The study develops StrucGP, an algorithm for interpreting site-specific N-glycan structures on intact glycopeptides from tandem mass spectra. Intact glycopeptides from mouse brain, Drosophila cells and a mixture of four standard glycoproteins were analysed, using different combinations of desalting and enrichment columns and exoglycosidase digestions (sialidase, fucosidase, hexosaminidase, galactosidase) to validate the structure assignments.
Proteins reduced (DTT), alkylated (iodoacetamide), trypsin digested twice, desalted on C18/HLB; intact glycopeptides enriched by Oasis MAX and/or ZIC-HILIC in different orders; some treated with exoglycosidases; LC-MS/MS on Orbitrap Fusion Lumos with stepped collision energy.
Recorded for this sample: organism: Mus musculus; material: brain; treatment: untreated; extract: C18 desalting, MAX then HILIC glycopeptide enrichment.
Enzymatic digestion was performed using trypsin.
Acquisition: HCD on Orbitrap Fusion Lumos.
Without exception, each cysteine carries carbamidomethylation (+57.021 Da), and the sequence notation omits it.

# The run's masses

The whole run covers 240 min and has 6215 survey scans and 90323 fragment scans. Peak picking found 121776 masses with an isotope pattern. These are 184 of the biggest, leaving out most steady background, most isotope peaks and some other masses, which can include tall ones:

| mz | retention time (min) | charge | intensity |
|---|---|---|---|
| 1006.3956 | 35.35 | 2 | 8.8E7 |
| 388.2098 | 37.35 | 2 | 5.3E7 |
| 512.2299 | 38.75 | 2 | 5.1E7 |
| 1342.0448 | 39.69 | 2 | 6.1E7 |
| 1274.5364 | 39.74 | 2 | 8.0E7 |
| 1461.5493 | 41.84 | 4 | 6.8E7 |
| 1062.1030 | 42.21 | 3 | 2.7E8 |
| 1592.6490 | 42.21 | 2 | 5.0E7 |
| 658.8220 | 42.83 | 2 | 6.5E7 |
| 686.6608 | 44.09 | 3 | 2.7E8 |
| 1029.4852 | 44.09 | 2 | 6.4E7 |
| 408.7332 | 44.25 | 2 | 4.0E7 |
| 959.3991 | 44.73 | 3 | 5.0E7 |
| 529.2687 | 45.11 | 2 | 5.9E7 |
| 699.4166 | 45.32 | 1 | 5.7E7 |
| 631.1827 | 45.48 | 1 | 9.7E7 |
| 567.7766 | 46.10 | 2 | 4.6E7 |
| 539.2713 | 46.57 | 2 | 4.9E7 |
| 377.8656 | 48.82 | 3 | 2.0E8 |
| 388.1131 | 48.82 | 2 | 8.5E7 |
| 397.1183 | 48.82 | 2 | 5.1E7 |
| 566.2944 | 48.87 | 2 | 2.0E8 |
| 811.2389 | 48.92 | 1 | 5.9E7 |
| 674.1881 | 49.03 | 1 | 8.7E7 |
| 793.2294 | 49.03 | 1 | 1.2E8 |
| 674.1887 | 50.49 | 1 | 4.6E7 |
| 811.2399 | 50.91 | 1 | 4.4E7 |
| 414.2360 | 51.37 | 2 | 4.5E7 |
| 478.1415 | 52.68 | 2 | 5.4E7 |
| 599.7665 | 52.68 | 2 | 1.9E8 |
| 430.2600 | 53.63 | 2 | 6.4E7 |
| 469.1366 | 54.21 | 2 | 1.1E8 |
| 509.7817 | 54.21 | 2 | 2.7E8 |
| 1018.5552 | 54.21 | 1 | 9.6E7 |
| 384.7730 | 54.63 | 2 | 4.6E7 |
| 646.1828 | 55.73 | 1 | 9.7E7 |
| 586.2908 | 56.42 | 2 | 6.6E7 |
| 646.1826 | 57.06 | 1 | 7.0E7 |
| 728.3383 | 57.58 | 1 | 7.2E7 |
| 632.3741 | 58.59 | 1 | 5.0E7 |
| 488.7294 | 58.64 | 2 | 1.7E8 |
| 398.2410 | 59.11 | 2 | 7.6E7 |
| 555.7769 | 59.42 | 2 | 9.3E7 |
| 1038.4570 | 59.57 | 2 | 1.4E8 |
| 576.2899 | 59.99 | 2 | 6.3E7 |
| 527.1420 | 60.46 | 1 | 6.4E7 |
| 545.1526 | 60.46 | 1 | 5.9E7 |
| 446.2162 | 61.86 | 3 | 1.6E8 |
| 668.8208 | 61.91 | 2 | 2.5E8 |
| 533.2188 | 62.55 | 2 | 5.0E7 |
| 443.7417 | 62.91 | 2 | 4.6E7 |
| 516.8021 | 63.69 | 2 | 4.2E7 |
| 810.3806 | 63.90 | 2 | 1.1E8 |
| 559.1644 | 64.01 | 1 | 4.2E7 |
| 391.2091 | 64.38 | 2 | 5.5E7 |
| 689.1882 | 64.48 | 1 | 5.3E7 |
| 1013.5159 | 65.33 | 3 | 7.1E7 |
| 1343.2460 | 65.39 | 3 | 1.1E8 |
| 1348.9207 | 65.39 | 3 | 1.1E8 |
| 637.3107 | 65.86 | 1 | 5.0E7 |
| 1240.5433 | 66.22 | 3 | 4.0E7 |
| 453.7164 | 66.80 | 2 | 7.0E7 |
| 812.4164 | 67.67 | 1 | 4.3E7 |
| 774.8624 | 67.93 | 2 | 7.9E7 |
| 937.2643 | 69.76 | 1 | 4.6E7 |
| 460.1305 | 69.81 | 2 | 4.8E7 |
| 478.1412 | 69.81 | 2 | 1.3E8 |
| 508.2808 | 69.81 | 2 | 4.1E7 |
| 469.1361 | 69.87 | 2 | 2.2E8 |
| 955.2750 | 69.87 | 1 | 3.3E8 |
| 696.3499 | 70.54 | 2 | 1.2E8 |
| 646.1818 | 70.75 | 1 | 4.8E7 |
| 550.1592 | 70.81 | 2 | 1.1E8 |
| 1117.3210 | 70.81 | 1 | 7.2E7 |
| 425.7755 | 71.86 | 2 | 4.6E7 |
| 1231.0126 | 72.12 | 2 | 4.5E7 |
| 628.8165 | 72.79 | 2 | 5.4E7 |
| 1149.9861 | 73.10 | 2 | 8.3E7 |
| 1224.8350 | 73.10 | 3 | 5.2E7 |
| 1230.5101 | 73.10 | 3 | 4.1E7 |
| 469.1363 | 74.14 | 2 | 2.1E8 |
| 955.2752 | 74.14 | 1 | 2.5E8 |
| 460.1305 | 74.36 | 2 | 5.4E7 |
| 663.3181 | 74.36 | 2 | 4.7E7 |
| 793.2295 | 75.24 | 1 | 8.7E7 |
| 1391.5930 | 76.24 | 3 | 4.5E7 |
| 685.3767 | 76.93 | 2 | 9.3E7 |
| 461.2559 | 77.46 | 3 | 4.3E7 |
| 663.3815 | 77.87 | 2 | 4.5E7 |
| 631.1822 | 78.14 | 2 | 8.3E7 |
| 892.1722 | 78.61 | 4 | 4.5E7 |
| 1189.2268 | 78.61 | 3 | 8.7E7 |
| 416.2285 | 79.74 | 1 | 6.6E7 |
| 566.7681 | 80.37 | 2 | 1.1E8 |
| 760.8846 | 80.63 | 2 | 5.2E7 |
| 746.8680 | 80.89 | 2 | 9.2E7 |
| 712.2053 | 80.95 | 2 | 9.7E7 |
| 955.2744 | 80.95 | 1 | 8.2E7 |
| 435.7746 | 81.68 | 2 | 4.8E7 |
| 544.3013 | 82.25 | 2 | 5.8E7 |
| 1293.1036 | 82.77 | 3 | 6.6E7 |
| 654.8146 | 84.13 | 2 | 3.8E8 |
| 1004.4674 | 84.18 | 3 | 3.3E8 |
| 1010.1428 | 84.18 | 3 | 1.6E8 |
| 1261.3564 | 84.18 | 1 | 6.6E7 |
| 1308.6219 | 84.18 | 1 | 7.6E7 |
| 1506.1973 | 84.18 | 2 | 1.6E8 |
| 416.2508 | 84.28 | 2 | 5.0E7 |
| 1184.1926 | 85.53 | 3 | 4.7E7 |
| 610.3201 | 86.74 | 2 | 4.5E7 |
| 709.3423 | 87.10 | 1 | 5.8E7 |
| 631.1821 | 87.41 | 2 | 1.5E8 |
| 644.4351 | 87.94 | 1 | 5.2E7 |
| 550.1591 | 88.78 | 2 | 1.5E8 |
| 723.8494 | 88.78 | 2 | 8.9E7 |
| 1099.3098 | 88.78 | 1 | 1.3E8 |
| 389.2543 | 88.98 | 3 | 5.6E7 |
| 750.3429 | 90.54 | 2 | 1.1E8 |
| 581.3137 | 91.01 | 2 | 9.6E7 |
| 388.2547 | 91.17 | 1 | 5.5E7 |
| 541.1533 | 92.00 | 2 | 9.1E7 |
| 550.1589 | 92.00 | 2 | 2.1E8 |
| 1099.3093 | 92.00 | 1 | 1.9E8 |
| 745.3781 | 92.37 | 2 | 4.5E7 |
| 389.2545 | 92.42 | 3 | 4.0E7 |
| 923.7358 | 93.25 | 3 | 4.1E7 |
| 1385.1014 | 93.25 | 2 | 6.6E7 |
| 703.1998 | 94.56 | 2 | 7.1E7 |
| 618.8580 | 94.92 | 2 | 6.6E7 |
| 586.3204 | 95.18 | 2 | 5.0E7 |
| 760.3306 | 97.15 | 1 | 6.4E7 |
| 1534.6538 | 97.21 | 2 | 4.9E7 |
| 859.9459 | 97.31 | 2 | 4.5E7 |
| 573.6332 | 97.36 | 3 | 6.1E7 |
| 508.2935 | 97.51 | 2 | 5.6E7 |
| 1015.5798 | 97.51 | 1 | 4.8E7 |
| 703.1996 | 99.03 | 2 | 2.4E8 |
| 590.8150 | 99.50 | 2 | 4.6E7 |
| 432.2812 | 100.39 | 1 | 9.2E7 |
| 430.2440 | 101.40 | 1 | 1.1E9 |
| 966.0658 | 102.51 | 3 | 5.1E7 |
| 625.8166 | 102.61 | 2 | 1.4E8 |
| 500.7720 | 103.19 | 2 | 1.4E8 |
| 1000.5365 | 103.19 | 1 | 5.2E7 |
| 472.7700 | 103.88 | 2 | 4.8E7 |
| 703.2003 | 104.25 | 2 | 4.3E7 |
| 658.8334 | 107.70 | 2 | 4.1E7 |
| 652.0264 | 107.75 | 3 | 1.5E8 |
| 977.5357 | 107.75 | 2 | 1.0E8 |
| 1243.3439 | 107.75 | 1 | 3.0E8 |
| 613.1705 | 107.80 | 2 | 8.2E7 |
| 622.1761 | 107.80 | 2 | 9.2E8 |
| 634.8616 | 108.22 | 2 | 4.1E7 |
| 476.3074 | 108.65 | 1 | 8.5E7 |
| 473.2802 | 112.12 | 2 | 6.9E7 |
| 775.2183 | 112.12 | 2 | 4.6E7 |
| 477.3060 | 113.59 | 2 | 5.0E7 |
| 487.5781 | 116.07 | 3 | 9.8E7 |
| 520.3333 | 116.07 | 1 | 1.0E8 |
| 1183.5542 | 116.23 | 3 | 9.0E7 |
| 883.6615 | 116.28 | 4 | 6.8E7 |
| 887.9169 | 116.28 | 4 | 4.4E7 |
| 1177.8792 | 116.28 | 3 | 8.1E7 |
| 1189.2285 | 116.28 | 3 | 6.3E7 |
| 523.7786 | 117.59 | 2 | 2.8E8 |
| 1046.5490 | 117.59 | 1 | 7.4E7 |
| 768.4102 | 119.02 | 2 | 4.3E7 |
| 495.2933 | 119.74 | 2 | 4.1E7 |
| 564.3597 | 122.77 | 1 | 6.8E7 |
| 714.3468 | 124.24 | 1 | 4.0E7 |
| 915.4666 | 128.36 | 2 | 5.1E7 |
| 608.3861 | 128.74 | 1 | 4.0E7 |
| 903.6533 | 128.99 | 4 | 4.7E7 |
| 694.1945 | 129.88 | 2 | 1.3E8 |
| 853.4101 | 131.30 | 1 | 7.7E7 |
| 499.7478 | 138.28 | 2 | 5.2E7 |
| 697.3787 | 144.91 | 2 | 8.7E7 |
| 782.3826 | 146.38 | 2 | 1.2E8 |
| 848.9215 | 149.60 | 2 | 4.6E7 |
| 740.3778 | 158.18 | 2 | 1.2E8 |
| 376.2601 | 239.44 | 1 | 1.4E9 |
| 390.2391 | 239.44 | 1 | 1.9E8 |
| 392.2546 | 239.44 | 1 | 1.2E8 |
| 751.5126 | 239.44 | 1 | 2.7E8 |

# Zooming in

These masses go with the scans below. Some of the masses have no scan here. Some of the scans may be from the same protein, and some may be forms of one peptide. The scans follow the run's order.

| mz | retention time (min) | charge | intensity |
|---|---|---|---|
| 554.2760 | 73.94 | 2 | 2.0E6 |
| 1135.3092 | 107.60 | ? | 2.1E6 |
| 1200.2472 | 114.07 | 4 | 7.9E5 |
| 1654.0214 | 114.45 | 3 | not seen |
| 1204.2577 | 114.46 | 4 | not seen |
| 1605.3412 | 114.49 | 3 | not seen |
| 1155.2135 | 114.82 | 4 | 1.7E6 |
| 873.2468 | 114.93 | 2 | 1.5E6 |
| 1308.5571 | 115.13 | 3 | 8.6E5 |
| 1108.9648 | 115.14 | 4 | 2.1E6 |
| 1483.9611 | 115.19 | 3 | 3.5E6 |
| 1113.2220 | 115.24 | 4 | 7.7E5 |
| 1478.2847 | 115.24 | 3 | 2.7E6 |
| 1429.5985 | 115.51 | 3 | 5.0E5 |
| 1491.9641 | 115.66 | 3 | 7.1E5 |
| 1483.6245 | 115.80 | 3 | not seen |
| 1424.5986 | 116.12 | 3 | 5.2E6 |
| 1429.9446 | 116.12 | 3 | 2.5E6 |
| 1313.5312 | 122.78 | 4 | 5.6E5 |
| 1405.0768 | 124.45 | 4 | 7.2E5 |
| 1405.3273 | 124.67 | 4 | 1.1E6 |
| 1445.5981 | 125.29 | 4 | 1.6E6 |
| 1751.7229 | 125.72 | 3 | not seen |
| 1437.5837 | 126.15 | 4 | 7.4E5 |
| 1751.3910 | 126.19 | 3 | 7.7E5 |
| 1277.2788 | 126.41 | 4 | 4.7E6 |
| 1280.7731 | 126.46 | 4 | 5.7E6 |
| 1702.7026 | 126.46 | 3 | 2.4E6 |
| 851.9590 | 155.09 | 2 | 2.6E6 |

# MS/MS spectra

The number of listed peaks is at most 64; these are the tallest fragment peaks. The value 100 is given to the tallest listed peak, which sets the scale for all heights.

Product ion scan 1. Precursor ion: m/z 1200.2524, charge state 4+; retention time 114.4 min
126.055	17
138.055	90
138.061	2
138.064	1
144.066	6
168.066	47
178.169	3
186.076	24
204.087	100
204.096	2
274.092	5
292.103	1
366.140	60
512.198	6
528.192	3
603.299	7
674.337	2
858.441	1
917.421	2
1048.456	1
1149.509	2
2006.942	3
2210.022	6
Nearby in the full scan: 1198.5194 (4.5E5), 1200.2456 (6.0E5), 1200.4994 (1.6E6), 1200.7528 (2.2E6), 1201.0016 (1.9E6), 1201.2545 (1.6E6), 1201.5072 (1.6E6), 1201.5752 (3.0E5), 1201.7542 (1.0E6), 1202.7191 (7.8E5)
Annotation:
- y5+, 603.299
- y6+ +A, 674.337
- y8+ +NE, 917.421
- y9+ +M, 1048.456
- y10+ +T, 1149.509
- b8+, 858.441
- oxonium HexNAc fragment, 138.055
- oxonium HexNAc fragment, 144.066
- oxonium HexNAc-2H2O, 168.066
- oxonium HexNAc-H2O, 186.076
- oxonium HexNAc, 204.087
- oxonium HexHexNAc, 366.140
- oxonium HexHexNAcFuc, 512.198
- oxonium Hex2HexNAc, 528.192
- Y0+, 2006.942
- Y1+, 2210.022
Candidate: AVISMLNETMNEAPEETK carrying about 2791 Da of N-glycan of unsettled composition [high]
Source protein: Excitatory amino acid transporter 2 (Slc1a2, P43006)

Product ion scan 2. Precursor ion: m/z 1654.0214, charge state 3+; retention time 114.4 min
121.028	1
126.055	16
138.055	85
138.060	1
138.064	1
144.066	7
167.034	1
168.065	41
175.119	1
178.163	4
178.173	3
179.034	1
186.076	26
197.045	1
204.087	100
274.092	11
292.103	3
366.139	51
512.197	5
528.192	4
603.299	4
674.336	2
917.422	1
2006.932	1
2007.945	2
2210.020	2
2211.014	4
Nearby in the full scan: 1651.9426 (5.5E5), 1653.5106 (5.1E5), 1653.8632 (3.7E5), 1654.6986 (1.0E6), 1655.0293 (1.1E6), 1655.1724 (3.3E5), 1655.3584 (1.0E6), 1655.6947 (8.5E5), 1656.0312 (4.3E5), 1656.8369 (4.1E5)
Annotation: none
Candidate: no confident match

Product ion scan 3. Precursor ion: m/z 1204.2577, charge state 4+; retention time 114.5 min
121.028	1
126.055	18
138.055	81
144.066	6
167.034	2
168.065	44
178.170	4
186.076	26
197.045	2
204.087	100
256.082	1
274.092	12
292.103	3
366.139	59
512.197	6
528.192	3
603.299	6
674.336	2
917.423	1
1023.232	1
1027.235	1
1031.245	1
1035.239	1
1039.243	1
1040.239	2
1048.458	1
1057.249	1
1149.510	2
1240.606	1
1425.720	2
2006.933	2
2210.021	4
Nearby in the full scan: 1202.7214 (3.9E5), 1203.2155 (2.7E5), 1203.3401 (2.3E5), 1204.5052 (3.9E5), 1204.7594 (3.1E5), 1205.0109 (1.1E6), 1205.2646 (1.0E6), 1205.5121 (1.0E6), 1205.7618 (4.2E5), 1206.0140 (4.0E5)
Annotation:
- y5+, 603.299
- y6+ +A, 674.336
- y8+ +NE, 917.423
- y9+ +M, 1048.458
- y10+ +T, 1149.510
- oxonium HexNAc fragment, 138.055
- oxonium HexNAc fragment, 144.066
- oxonium HexNAc-2H2O, 168.065
- oxonium HexNAc-H2O, 186.076
- oxonium HexNAc, 204.087
- oxonium HexHexNAc, 366.139
- oxonium HexHexNAcFuc, 512.197
- oxonium Hex2HexNAc, 528.192
- Y0+, 2006.933
- Y1+, 2210.021
Candidate: AVISMLNETMNEAPEETK carrying about 2807 Da of N-glycan of unsettled composition [high]
Source protein: Excitatory amino acid transporter 2 (Slc1a2, P43006)

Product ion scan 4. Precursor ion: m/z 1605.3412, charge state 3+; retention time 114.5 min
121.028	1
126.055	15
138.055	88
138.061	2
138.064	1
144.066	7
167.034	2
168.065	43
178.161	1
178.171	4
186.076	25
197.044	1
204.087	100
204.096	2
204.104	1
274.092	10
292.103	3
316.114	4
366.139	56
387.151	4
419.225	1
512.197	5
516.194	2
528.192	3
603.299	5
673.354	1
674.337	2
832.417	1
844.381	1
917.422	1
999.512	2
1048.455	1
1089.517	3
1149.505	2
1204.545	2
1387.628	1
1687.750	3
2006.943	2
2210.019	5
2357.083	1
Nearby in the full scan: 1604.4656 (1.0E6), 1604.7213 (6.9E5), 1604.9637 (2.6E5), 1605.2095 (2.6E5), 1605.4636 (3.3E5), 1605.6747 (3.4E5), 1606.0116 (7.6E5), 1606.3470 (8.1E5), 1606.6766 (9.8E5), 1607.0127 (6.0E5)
Annotation:
- y5+, 603.299
- y6+ +A, 674.337
- y8+ +NE, 917.422
- y9+ +M, 1048.455
- y10+ +T, 1149.505
- b13-NH3+, 1387.628
- oxonium HexNAc fragment, 138.055
- oxonium HexNAc fragment, 144.066
- oxonium HexNAc-2H2O, 168.065
- oxonium HexNAc-H2O, 186.076
- oxonium HexNAc, 204.087
- oxonium HexHexNAc, 366.139
- oxonium HexHexNAcFuc, 512.197
- oxonium Hex2HexNAc, 528.192
- Y0+, 2006.943
- Y1+, 2210.019
Candidate: AVISMLNETMNEAPEETK plus an N-glycan near 2807 Da; its composition is open [high]
Source protein: Excitatory amino acid transporter 2 (Slc1a2, P43006)

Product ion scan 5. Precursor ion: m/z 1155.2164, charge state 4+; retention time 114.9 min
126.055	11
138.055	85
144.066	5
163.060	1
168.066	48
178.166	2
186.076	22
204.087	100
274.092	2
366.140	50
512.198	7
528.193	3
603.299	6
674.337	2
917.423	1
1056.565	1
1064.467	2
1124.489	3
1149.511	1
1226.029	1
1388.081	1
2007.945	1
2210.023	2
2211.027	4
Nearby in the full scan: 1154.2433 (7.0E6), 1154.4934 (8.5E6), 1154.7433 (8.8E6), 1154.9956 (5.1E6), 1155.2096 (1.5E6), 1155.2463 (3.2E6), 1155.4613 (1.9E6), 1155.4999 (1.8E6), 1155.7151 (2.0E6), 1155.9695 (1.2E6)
Annotation: none
Candidate: no reliable match

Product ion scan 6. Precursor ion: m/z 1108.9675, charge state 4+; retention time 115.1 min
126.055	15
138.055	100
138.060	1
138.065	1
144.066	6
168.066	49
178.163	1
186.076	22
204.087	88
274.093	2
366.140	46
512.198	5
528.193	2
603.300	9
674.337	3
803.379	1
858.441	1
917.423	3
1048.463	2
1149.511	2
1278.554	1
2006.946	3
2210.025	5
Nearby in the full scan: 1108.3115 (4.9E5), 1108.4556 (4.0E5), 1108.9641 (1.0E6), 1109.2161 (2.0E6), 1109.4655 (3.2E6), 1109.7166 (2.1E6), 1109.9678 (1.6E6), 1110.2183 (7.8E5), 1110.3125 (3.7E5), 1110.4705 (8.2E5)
Annotation:
- y5+, 603.300
- y6+ +A, 674.337
- y7+ +E, 803.379
- y8+ +N, 917.423
- y9+ +M, 1048.463
- y10+ +T, 1149.511
- y11+ +E, 1278.554
- b8+, 858.441
- oxonium HexNAc fragment, 138.055
- oxonium HexNAc fragment, 144.066
- oxonium HexNAc-2H2O, 168.066
- oxonium HexNAc-H2O, 186.076
- oxonium HexNAc, 204.087
- oxonium HexHexNAc, 366.140
- oxonium HexHexNAcFuc, 512.198
- oxonium Hex2HexNAc, 528.193
- Y0+, 2006.946
- Y1+, 2210.025
Candidate: AVISMLNETMNEAPEETK carrying about 2426 Da of N-glycan of unsettled composition [high]
Source protein: Excitatory amino acid transporter 2 (Slc1a2, P43006)

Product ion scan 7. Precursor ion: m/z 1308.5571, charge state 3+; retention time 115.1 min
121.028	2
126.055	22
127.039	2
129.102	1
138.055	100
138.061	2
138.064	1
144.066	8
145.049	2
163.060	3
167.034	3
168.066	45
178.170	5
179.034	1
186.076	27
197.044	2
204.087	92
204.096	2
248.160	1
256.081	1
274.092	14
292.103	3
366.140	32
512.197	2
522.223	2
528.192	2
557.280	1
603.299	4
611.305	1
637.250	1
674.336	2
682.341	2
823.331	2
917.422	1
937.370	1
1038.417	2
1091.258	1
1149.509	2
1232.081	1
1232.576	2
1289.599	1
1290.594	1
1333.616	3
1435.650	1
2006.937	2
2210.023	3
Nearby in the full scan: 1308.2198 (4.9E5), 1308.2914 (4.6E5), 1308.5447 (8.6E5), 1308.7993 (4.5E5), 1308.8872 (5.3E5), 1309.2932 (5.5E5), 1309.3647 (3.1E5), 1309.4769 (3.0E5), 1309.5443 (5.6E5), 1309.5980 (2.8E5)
Annotation:
- y2+ +TK, 248.160
- y5+ +PEE, 603.299
- y6+ +A, 674.336
- y8+ +NE, 917.422
- y10+ +TM, 1149.509
- b12+, 1333.616
- y1-H2O+, 129.102
- oxonium HexNAc fragment, 138.055
- oxonium HexNAc fragment, 144.066
- oxonium HexNAc-2H2O, 168.066
- oxonium HexNAc-H2O, 186.076
- oxonium HexNAc, 204.087
- oxonium HexHexNAc, 366.140
- oxonium HexHexNAcFuc, 512.197
- oxonium Hex2HexNAc, 528.192
- Y0+, 2006.937
- Y1+, 2210.023
Candidate: AVISMLNETMNEAPEETK plus an N-glycan near 1915 Da; its composition is open, taking the precursor as the M+2 isotope peak [high]
Source protein: Excitatory amino acid transporter 2 (Slc1a2, P43006)

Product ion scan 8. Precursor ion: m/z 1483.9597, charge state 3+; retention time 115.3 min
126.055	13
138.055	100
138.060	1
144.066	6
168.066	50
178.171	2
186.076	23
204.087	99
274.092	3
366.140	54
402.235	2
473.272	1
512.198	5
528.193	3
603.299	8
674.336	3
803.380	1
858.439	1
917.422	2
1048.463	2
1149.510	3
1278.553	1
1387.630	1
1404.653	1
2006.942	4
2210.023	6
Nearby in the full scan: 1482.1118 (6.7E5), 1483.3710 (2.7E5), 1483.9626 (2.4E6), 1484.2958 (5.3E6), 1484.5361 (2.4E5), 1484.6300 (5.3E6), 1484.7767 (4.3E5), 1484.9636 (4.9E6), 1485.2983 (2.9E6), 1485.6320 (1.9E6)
Annotation:
- y5+, 603.299
- y6+ +A, 674.336
- y7+ +E, 803.380
- y8+ +N, 917.422
- y9+ +M, 1048.463
- y10+ +T, 1149.510
- y11+ +E, 1278.553
- b8+, 858.439
- b13+, 1404.653
- b13-NH3+, 1387.630
- oxonium HexNAc fragment, 138.055
- oxonium HexNAc fragment, 144.066
- oxonium HexNAc-2H2O, 168.066
- oxonium HexNAc-H2O, 186.076
- oxonium HexNAc, 204.087
- oxonium HexHexNAc, 366.140
- oxonium HexHexNAcFuc, 512.198
- oxonium Hex2HexNAc, 528.193
- Y0+, 2006.942
- Y1+, 2210.023
Candidate: AVISMLNETMNEAPEETK plus an N-glycan near 2442 Da; its composition is open, taking the precursor as the M+1 isotope peak [high]
Source protein: Excitatory amino acid transporter 2 (Slc1a2, P43006)

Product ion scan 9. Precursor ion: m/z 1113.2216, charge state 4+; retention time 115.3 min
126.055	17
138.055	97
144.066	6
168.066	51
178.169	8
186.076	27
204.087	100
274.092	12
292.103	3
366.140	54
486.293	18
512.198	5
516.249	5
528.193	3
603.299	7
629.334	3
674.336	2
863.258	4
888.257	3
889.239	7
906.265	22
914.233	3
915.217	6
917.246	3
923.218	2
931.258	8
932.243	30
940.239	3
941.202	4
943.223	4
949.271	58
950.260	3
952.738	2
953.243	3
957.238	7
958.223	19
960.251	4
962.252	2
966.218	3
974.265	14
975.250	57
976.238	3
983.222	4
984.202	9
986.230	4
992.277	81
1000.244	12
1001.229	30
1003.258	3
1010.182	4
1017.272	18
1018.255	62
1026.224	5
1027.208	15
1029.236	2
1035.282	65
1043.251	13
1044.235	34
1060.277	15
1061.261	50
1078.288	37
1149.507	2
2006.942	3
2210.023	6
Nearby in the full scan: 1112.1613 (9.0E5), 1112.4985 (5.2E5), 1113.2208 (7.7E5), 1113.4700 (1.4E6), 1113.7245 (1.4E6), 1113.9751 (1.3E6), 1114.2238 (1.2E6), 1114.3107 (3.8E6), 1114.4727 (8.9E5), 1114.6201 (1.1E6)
Annotation: none
Candidate: none found

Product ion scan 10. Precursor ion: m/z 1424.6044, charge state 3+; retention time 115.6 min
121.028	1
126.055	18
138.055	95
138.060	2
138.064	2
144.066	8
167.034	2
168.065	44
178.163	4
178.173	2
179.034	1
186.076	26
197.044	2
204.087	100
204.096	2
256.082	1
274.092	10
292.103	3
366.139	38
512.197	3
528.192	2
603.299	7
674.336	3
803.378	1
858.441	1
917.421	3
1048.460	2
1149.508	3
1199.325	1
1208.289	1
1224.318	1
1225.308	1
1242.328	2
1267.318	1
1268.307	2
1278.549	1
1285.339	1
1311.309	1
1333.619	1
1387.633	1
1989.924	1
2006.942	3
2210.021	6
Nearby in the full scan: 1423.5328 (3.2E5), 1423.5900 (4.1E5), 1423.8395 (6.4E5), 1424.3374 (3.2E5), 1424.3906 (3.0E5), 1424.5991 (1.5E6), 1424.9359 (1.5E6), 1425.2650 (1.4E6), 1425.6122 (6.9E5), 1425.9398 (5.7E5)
Annotation:
- y5+, 603.299
- y6+ +A, 674.336
- y7+ +E, 803.378
- y8+ +N, 917.421
- y9+ +M, 1048.460
- y10+ +T, 1149.508
- y11+ +E, 1278.549
- b8+, 858.441
- b12+, 1333.619
- b13-NH3+, 1387.633
- oxonium HexNAc fragment, 138.055
- oxonium HexNAc fragment, 144.066
- oxonium HexNAc-2H2O, 168.065
- oxonium HexNAc-H2O, 186.076
- oxonium HexNAc, 204.087
- oxonium HexHexNAc, 366.139
- oxonium HexHexNAcFuc, 512.197
- oxonium Hex2HexNAc, 528.192
- Y0+, 2006.942
- Y1+, 2210.021
Candidate: AVISMLNETMNEAPEETK, glycosylated (about 2264 Da of glycan, composition uncertain), taking the precursor as the M+1 isotope peak [high]
Source protein: Excitatory amino acid transporter 2 (Slc1a2, P43006)

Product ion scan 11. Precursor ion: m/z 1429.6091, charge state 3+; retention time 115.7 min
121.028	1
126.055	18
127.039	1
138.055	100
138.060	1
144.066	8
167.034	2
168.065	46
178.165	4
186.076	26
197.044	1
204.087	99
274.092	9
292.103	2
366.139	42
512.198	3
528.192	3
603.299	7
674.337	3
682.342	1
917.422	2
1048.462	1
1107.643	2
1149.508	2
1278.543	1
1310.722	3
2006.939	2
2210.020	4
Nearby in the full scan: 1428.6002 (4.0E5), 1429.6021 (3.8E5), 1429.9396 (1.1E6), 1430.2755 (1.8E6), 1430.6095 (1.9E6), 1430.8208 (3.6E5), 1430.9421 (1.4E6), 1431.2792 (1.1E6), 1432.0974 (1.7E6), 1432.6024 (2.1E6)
Annotation:
- y5+, 603.299
- y6+ +A, 674.337
- y8+ +NE, 917.422
- y9+ +M, 1048.462
- y10+ +T, 1149.508
- y11+ +E, 1278.543
- oxonium HexNAc fragment, 138.055
- oxonium HexNAc fragment, 144.066
- oxonium HexNAc-2H2O, 168.065
- oxonium HexNAc-H2O, 186.076
- oxonium HexNAc, 204.087
- oxonium HexHexNAc, 366.139
- oxonium HexHexNAcFuc, 512.198
- oxonium Hex2HexNAc, 528.192
- Y0+, 2006.939
- Y1+, 2210.020
Candidate: AVISMLNETMNEAPEETK carrying about 2280 Da of N-glycan of unsettled composition [high]
Source protein: Excitatory amino acid transporter 2 (Slc1a2, P43006)

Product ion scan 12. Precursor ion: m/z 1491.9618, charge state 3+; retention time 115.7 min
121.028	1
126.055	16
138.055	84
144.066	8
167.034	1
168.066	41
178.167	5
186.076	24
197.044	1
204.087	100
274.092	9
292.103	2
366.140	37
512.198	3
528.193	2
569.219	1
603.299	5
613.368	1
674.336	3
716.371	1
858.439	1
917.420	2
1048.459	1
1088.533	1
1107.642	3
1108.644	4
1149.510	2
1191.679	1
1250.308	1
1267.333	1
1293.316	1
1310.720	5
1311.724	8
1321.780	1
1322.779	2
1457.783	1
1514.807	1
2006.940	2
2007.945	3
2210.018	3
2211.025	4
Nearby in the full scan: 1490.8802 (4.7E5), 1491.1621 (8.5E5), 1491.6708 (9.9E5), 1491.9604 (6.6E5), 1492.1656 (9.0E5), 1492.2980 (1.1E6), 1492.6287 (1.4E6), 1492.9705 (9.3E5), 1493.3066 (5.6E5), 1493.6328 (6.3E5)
Annotation:
- y5+, 603.299
- y6+ +A, 674.336
- y8+ +NE, 917.420
- y9+ +M, 1048.459
- y10+ +T, 1149.510
- b8+, 858.439
- oxonium HexNAc fragment, 138.055
- oxonium HexNAc fragment, 144.066
- oxonium HexNAc-2H2O, 168.066
- oxonium HexNAc-H2O, 186.076
- oxonium HexNAc, 204.087
- oxonium HexHexNAc, 366.140
- oxonium HexHexNAcFuc, 512.198
- oxonium Hex2HexNAc, 528.193
- Y0+, 2006.940
- Y1+, 2210.018
- Y0+ isotope, 2007.945
- Y1+ isotope, 2211.025
Candidate: AVISMLNETMNEAPEETK carrying about 2467 Da of N-glycan of unsettled composition [high]
Source protein: Excitatory amino acid transporter 2 (Slc1a2, P43006)

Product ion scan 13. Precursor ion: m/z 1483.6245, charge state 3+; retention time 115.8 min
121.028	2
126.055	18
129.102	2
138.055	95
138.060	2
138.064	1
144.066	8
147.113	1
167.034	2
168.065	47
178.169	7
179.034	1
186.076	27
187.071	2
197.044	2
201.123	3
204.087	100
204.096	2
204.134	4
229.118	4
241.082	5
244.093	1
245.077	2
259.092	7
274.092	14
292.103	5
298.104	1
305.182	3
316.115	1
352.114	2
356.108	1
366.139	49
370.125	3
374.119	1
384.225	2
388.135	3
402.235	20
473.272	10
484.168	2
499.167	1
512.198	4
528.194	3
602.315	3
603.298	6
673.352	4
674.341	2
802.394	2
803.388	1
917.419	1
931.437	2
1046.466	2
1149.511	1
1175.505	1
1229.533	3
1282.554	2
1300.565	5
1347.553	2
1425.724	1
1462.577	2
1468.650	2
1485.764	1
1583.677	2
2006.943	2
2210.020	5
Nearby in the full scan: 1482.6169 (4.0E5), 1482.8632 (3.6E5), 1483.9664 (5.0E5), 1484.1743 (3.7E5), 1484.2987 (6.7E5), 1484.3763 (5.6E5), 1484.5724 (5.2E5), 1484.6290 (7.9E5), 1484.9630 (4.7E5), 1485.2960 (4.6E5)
Annotation:
- y1+ +K, 147.113
- y5+, 603.298
- y6+ +A, 674.341
- y7+ +E, 803.388
- y8+ +N, 917.419
- y10+ +TM, 1149.511
- y1-H2O+, 129.102
- oxonium HexNAc fragment, 138.055
- oxonium HexNAc fragment, 144.066
- oxonium HexNAc-2H2O, 168.065
- oxonium HexNAc-H2O, 186.076
- oxonium HexNAc, 204.087
- oxonium HexHexNAc, 366.139
- oxonium HexHexNAcFuc, 512.198
- oxonium Hex2HexNAc, 528.194
- Y0+, 2006.943
- Y1+, 2210.020
- int(IS), 201.123
- int(EE-H2O), 241.082
- int(NE), 244.093
- int(EE), 259.092
Candidate: AVISMLNETMNEAPEETK, glycosylated (about 2442 Da of glycan, composition uncertain) [high]
Source protein: Excitatory amino acid transporter 2 (Slc1a2, P43006)

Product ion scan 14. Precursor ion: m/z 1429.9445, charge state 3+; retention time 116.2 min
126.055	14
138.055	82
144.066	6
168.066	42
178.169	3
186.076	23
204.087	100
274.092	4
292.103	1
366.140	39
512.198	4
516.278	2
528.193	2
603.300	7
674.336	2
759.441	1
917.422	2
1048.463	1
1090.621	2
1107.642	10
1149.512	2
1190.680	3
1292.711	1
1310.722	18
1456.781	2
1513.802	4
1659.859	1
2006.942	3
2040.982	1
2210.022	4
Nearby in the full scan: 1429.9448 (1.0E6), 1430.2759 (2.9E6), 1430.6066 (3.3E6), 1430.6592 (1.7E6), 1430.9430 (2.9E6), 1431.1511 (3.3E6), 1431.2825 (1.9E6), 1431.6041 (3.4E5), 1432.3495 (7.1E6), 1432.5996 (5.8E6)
Annotation:
- y5+, 603.300
- y6+ +A, 674.336
- y8+ +NE, 917.422
- y9+ +M, 1048.463
- y10+ +T, 1149.512
- oxonium HexNAc fragment, 138.055
- oxonium HexNAc fragment, 144.066
- oxonium HexNAc-2H2O, 168.066
- oxonium HexNAc-H2O, 186.076
- oxonium HexNAc, 204.087
- oxonium HexHexNAc, 366.140
- oxonium HexHexNAcFuc, 512.198
- oxonium Hex2HexNAc, 528.193
- Y0+, 2006.942
- Y1+, 2210.022
Candidate: AVISMLNETMNEAPEETK carrying about 2280 Da of N-glycan of unsettled composition, taking the precursor as the M+1 isotope peak [high]
Source protein: Excitatory amino acid transporter 2 (Slc1a2, P43006)

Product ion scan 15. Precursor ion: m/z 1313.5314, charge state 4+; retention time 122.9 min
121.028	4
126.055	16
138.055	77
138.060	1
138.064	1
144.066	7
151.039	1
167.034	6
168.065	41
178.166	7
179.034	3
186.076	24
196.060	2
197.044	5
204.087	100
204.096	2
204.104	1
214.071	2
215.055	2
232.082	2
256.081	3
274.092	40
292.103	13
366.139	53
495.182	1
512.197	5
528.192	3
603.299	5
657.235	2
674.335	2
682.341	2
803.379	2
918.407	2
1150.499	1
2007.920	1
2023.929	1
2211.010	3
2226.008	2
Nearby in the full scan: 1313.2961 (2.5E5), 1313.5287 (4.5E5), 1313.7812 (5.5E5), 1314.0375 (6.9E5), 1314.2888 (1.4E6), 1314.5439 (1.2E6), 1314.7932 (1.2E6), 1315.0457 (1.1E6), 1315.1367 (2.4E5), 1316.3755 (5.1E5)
Annotation: none
Candidate: not identified

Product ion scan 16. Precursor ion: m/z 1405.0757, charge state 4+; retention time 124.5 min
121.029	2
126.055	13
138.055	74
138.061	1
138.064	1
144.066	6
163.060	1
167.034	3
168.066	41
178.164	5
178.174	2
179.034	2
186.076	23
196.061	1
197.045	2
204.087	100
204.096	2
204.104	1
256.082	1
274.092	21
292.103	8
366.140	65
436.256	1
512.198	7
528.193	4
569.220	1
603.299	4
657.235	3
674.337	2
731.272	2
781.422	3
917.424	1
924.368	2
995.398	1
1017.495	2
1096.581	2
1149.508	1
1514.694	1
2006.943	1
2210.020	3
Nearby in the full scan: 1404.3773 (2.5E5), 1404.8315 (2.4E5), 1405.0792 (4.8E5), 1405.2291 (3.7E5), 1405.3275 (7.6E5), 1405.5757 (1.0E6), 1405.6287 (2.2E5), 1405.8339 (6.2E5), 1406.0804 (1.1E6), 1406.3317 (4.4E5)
Annotation:
- y5+, 603.299
- y6+ +A, 674.337
- y8+ +NE, 917.424
- y10+ +TM, 1149.508
- oxonium HexNAc fragment, 138.055
- oxonium HexNAc fragment, 144.066
- oxonium HexNAc-2H2O, 168.066
- oxonium HexNAc-H2O, 186.076
- oxonium HexNAc, 204.087
- oxonium NeuAc-H2O, 274.092
- oxonium NeuAc, 292.103
- oxonium HexHexNAc, 366.140
- oxonium HexHexNAcFuc, 512.198
- oxonium Hex2HexNAc, 528.193
- oxonium HexHexNAcNeuAc, 657.235
- Y0+, 2006.943
- Y1+, 2210.020
Candidate: AVISMLNETMNEAPEETK carrying about 3609 Da of N-glycan of unsettled composition, taking the precursor as the M+1 isotope peak [high]
Source protein: Excitatory amino acid transporter 2 (Slc1a2, P43006)

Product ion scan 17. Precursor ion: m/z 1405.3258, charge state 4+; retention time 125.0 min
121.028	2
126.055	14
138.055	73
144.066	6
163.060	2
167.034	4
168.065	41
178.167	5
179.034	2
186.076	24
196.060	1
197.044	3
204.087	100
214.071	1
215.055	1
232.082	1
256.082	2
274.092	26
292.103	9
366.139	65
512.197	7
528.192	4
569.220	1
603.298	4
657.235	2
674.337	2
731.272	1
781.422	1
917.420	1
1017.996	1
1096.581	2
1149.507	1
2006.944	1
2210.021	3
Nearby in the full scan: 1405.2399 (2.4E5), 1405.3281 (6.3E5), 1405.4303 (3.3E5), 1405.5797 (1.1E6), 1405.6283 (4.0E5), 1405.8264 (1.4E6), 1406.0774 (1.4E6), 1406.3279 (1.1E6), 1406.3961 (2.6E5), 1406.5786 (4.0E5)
Annotation:
- y5+, 603.298
- y6+ +A, 674.337
- y8+ +NE, 917.420
- y10+ +TM, 1149.507
- oxonium HexNAc fragment, 138.055
- oxonium HexNAc fragment, 144.066
- oxonium HexNAc-2H2O, 168.065
- oxonium HexNAc-H2O, 186.076
- oxonium HexNAc, 204.087
- oxonium NeuAc-H2O, 274.092
- oxonium NeuAc, 292.103
- oxonium HexHexNAc, 366.139
- oxonium HexHexNAcFuc, 512.197
- oxonium Hex2HexNAc, 528.192
- oxonium HexHexNAcNeuAc, 657.235
- Y0+, 2006.944
- Y1+, 2210.021
Candidate: AVISMLNETMNEAPEETK with an N-glycan of about 3609 Da, composition not settled, taking the precursor as the M+2 isotope peak [high]
Source protein: Excitatory amino acid transporter 2 (Slc1a2, P43006)

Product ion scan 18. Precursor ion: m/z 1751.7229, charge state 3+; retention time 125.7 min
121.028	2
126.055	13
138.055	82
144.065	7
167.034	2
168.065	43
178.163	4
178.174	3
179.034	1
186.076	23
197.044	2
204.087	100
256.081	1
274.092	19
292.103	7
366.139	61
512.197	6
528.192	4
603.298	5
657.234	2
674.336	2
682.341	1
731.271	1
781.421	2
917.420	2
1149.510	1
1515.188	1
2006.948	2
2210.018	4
Annotation:
- y5+, 603.298
- y6+ +A, 674.336
- y8+ +NE, 917.420
- y10+ +TM, 1149.510
- oxonium HexNAc fragment, 138.055
- oxonium HexNAc fragment, 144.065
- oxonium HexNAc-2H2O, 168.065
- oxonium HexNAc-H2O, 186.076
- oxonium HexNAc, 204.087
- oxonium NeuAc-H2O, 274.092
- oxonium NeuAc, 292.103
- oxonium HexHexNAc, 366.139
- oxonium HexHexNAcFuc, 512.197
- oxonium Hex2HexNAc, 528.192
- oxonium HexHexNAcNeuAc, 657.234
- Y0+, 2006.948
- Y1+, 2210.018
Candidate: AVISMLNETMNEAPEETK, glycosylated (about 3244 Da of glycan, composition uncertain), taking the precursor as the M+2 isotope peak [high]
Source protein: Excitatory amino acid transporter 2 (Slc1a2, P43006)

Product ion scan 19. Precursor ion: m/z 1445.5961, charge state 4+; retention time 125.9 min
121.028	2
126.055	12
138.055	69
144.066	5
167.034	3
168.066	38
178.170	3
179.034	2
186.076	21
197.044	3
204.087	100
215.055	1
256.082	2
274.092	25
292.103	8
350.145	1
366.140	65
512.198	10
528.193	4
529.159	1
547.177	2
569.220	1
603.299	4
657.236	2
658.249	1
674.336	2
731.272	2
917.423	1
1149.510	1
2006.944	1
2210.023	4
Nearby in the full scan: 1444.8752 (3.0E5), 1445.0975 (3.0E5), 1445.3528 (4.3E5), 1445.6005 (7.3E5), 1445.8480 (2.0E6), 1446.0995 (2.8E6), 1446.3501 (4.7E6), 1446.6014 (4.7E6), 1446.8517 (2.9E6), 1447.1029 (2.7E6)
Annotation:
- y5+, 603.299
- y6+ +A, 674.336
- y8+ +NE, 917.423
- y10+ +TM, 1149.510
- oxonium HexNAc fragment, 138.055
- oxonium HexNAc fragment, 144.066
- oxonium HexNAc-2H2O, 168.066
- oxonium HexNAc-H2O, 186.076
- oxonium HexNAc, 204.087
- oxonium NeuAc-H2O, 274.092
- oxonium NeuAc, 292.103
- oxonium HexHexNAc, 366.140
- oxonium HexHexNAcFuc, 512.198
- oxonium Hex2HexNAc, 528.193
- oxonium HexHexNAcNeuAc, 657.236
- Y0+, 2006.944
- Y1+, 2210.023
Candidate: AVISMLNETMNEAPEETK with an N-glycan of about 3771 Da, composition not settled, taking the precursor as the M+1 isotope peak [high]
Source protein: Excitatory amino acid transporter 2 (Slc1a2, P43006)

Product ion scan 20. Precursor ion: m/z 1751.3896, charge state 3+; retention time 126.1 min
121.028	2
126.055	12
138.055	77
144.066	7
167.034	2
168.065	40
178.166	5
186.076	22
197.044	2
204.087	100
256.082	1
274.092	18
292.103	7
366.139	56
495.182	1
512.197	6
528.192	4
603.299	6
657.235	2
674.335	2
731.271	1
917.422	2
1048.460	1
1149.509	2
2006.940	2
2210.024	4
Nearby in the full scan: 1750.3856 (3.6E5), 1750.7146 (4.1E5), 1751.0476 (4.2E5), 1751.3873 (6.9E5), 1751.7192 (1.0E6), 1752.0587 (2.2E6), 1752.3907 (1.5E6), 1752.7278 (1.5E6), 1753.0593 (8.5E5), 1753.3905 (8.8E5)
Annotation:
- y5+, 603.299
- y6+ +A, 674.335
- y8+ +NE, 917.422
- y9+ +M, 1048.460
- y10+ +T, 1149.509
- oxonium HexNAc fragment, 138.055
- oxonium HexNAc fragment, 144.066
- oxonium HexNAc-2H2O, 168.065
- oxonium HexNAc-H2O, 186.076
- oxonium HexNAc, 204.087
- oxonium NeuAc-H2O, 274.092
- oxonium NeuAc, 292.103
- oxonium HexHexNAc, 366.139
- oxonium HexHexNAcFuc, 512.197
- oxonium Hex2HexNAc, 528.192
- oxonium HexHexNAcNeuAc, 657.235
- Y0+, 2006.940
- Y1+, 2210.024
Candidate: AVISMLNETMNEAPEETK, glycosylated (about 3244 Da of glycan, composition uncertain), taking the precursor as the M+1 isotope peak [high]
Source protein: Excitatory amino acid transporter 2 (Slc1a2, P43006)

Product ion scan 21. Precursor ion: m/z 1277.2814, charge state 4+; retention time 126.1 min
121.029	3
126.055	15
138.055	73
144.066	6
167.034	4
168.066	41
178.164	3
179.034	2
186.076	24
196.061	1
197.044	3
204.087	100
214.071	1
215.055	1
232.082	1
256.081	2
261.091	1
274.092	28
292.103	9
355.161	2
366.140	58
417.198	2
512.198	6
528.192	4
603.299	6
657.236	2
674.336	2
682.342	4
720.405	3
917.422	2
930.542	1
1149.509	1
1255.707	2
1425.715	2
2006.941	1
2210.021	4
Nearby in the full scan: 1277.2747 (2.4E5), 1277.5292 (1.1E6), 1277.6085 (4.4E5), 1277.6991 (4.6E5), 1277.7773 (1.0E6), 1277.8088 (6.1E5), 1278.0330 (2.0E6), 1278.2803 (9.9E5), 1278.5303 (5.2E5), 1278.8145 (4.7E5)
Annotation:
- y5+, 603.299
- y6+ +A, 674.336
- y8+ +NE, 917.422
- y10+ +TM, 1149.509
- oxonium HexNAc fragment, 138.055
- oxonium HexNAc fragment, 144.066
- oxonium HexNAc-2H2O, 168.066
- oxonium HexNAc-H2O, 186.076
- oxonium HexNAc, 204.087
- oxonium NeuAc-H2O, 274.092
- oxonium NeuAc, 292.103
- oxonium HexHexNAc, 366.140
- oxonium HexHexNAcFuc, 512.198
- oxonium Hex2HexNAc, 528.192
- oxonium HexHexNAcNeuAc, 657.236
- Y0+, 2006.941
- Y1+, 2210.021
Candidate: AVISMLNETMNEAPEETK, glycosylated (about 3098 Da of glycan, composition uncertain), taking the precursor as the M+1 isotope peak [high]
Source protein: Excitatory amino acid transporter 2 (Slc1a2, P43006)

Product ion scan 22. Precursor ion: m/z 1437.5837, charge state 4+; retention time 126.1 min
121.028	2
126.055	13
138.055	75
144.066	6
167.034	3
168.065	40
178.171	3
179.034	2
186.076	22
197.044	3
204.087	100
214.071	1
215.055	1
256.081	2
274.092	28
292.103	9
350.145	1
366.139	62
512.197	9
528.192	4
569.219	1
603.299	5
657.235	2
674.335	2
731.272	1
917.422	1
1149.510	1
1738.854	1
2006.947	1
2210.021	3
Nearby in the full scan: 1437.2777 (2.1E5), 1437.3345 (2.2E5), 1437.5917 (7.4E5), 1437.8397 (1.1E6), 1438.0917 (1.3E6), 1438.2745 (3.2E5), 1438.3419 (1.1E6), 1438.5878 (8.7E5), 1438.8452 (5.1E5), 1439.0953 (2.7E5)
Annotation:
- y5+, 603.299
- y6+ +A, 674.335
- y8+ +NE, 917.422
- y10+ +TM, 1149.510
- oxonium HexNAc fragment, 138.055
- oxonium HexNAc fragment, 144.066
- oxonium HexNAc-2H2O, 168.065
- oxonium HexNAc-H2O, 186.076
- oxonium HexNAc, 204.087
- oxonium NeuAc-H2O, 274.092
- oxonium NeuAc, 292.103
- oxonium HexHexNAc, 366.139
- oxonium HexHexNAcFuc, 512.197
- oxonium Hex2HexNAc, 528.192
- oxonium HexHexNAcNeuAc, 657.235
- Y0+, 2006.947
- Y1+, 2210.021
Candidate: AVISMLNETMNEAPEETK with an N-glycan of about 3738 Da, composition not settled, taking the precursor as the M+2 isotope peak [high]
Source protein: Excitatory amino acid transporter 2 (Slc1a2, P43006)

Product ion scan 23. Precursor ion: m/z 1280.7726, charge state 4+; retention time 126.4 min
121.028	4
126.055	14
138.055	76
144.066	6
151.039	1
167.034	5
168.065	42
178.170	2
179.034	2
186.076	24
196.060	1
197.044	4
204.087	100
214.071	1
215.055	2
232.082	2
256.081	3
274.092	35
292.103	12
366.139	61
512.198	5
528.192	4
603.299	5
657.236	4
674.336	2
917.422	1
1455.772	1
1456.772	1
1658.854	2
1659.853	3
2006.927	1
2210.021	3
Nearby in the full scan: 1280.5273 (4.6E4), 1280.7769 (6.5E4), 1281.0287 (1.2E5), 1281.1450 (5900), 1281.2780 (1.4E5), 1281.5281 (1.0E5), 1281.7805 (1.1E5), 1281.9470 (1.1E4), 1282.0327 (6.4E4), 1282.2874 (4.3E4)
Annotation: none
Candidate: unknown

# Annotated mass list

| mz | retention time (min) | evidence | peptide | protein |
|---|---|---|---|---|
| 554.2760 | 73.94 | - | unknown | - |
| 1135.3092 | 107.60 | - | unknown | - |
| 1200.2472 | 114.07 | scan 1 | AVISMLNETMNEAPEETK with an N-glycan of about 2791 Da, composition not settled | Slc1a2 |
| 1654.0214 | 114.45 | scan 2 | unknown | - |
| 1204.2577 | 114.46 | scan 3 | AVISMLNETMNEAPEETK, glycosylated (about 2807 Da of glycan, composition uncertain) | Slc1a2 |
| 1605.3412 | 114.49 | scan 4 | AVISMLNETMNEAPEETK carrying about 2807 Da of N-glycan of unsettled composition | Slc1a2 |
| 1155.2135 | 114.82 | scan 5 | unknown | - |
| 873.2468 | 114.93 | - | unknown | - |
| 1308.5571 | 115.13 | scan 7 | AVISMLNETMNEAPEETK with an N-glycan of about 1915 Da, composition not settled, taking the precursor as the M+2 isotope peak | Slc1a2 |
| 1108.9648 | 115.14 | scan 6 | AVISMLNETMNEAPEETK with an N-glycan of about 2426 Da, composition not settled | Slc1a2 |
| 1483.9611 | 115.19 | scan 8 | AVISMLNETMNEAPEETK carrying about 2442 Da of N-glycan of unsettled composition, taking the precursor as the M+1 isotope peak | Slc1a2 |
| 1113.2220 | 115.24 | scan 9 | unknown | - |
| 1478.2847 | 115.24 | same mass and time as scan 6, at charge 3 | AVISMLNETMNEAPEETK carrying about 2426 Da of N-glycan of unsettled composition | Slc1a2 |
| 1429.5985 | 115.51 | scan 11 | AVISMLNETMNEAPEETK carrying about 2280 Da of N-glycan of unsettled composition | Slc1a2 |
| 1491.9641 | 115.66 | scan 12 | AVISMLNETMNEAPEETK, glycosylated (about 2467 Da of glycan, composition uncertain) | Slc1a2 |
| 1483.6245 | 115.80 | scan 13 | AVISMLNETMNEAPEETK carrying about 2442 Da of N-glycan of unsettled composition | Slc1a2 |
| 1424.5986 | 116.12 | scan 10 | AVISMLNETMNEAPEETK with an N-glycan of about 2264 Da, composition not settled, taking the precursor as the M+1 isotope peak | Slc1a2 |
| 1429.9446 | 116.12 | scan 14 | AVISMLNETMNEAPEETK plus an N-glycan near 2280 Da; its composition is open, taking the precursor as the M+1 isotope peak | Slc1a2 |
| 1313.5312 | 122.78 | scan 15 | unknown | - |
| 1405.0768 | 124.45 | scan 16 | AVISMLNETMNEAPEETK, glycosylated (about 3609 Da of glycan, composition uncertain), taking the precursor as the M+1 isotope peak | Slc1a2 |
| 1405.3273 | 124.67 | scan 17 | AVISMLNETMNEAPEETK, glycosylated (about 3609 Da of glycan, composition uncertain), taking the precursor as the M+2 isotope peak | Slc1a2 |
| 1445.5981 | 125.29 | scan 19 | AVISMLNETMNEAPEETK plus an N-glycan near 3771 Da; its composition is open, taking the precursor as the M+1 isotope peak | Slc1a2 |
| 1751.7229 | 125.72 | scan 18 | AVISMLNETMNEAPEETK, glycosylated (about 3244 Da of glycan, composition uncertain), taking the precursor as the M+2 isotope peak | Slc1a2 |
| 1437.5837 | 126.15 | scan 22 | AVISMLNETMNEAPEETK with an N-glycan of about 3738 Da, composition not settled, taking the precursor as the M+2 isotope peak | Slc1a2 |
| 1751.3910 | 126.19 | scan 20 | AVISMLNETMNEAPEETK, glycosylated (about 3244 Da of glycan, composition uncertain), taking the precursor as the M+1 isotope peak | Slc1a2 |
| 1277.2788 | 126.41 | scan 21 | AVISMLNETMNEAPEETK plus an N-glycan near 3098 Da; its composition is open, taking the precursor as the M+1 isotope peak | Slc1a2 |
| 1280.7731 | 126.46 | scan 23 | unknown | - |
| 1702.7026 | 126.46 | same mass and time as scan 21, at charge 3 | AVISMLNETMNEAPEETK, glycosylated (about 3098 Da of glycan, composition uncertain), taking the precursor as the M+1 isotope peak | Slc1a2 |
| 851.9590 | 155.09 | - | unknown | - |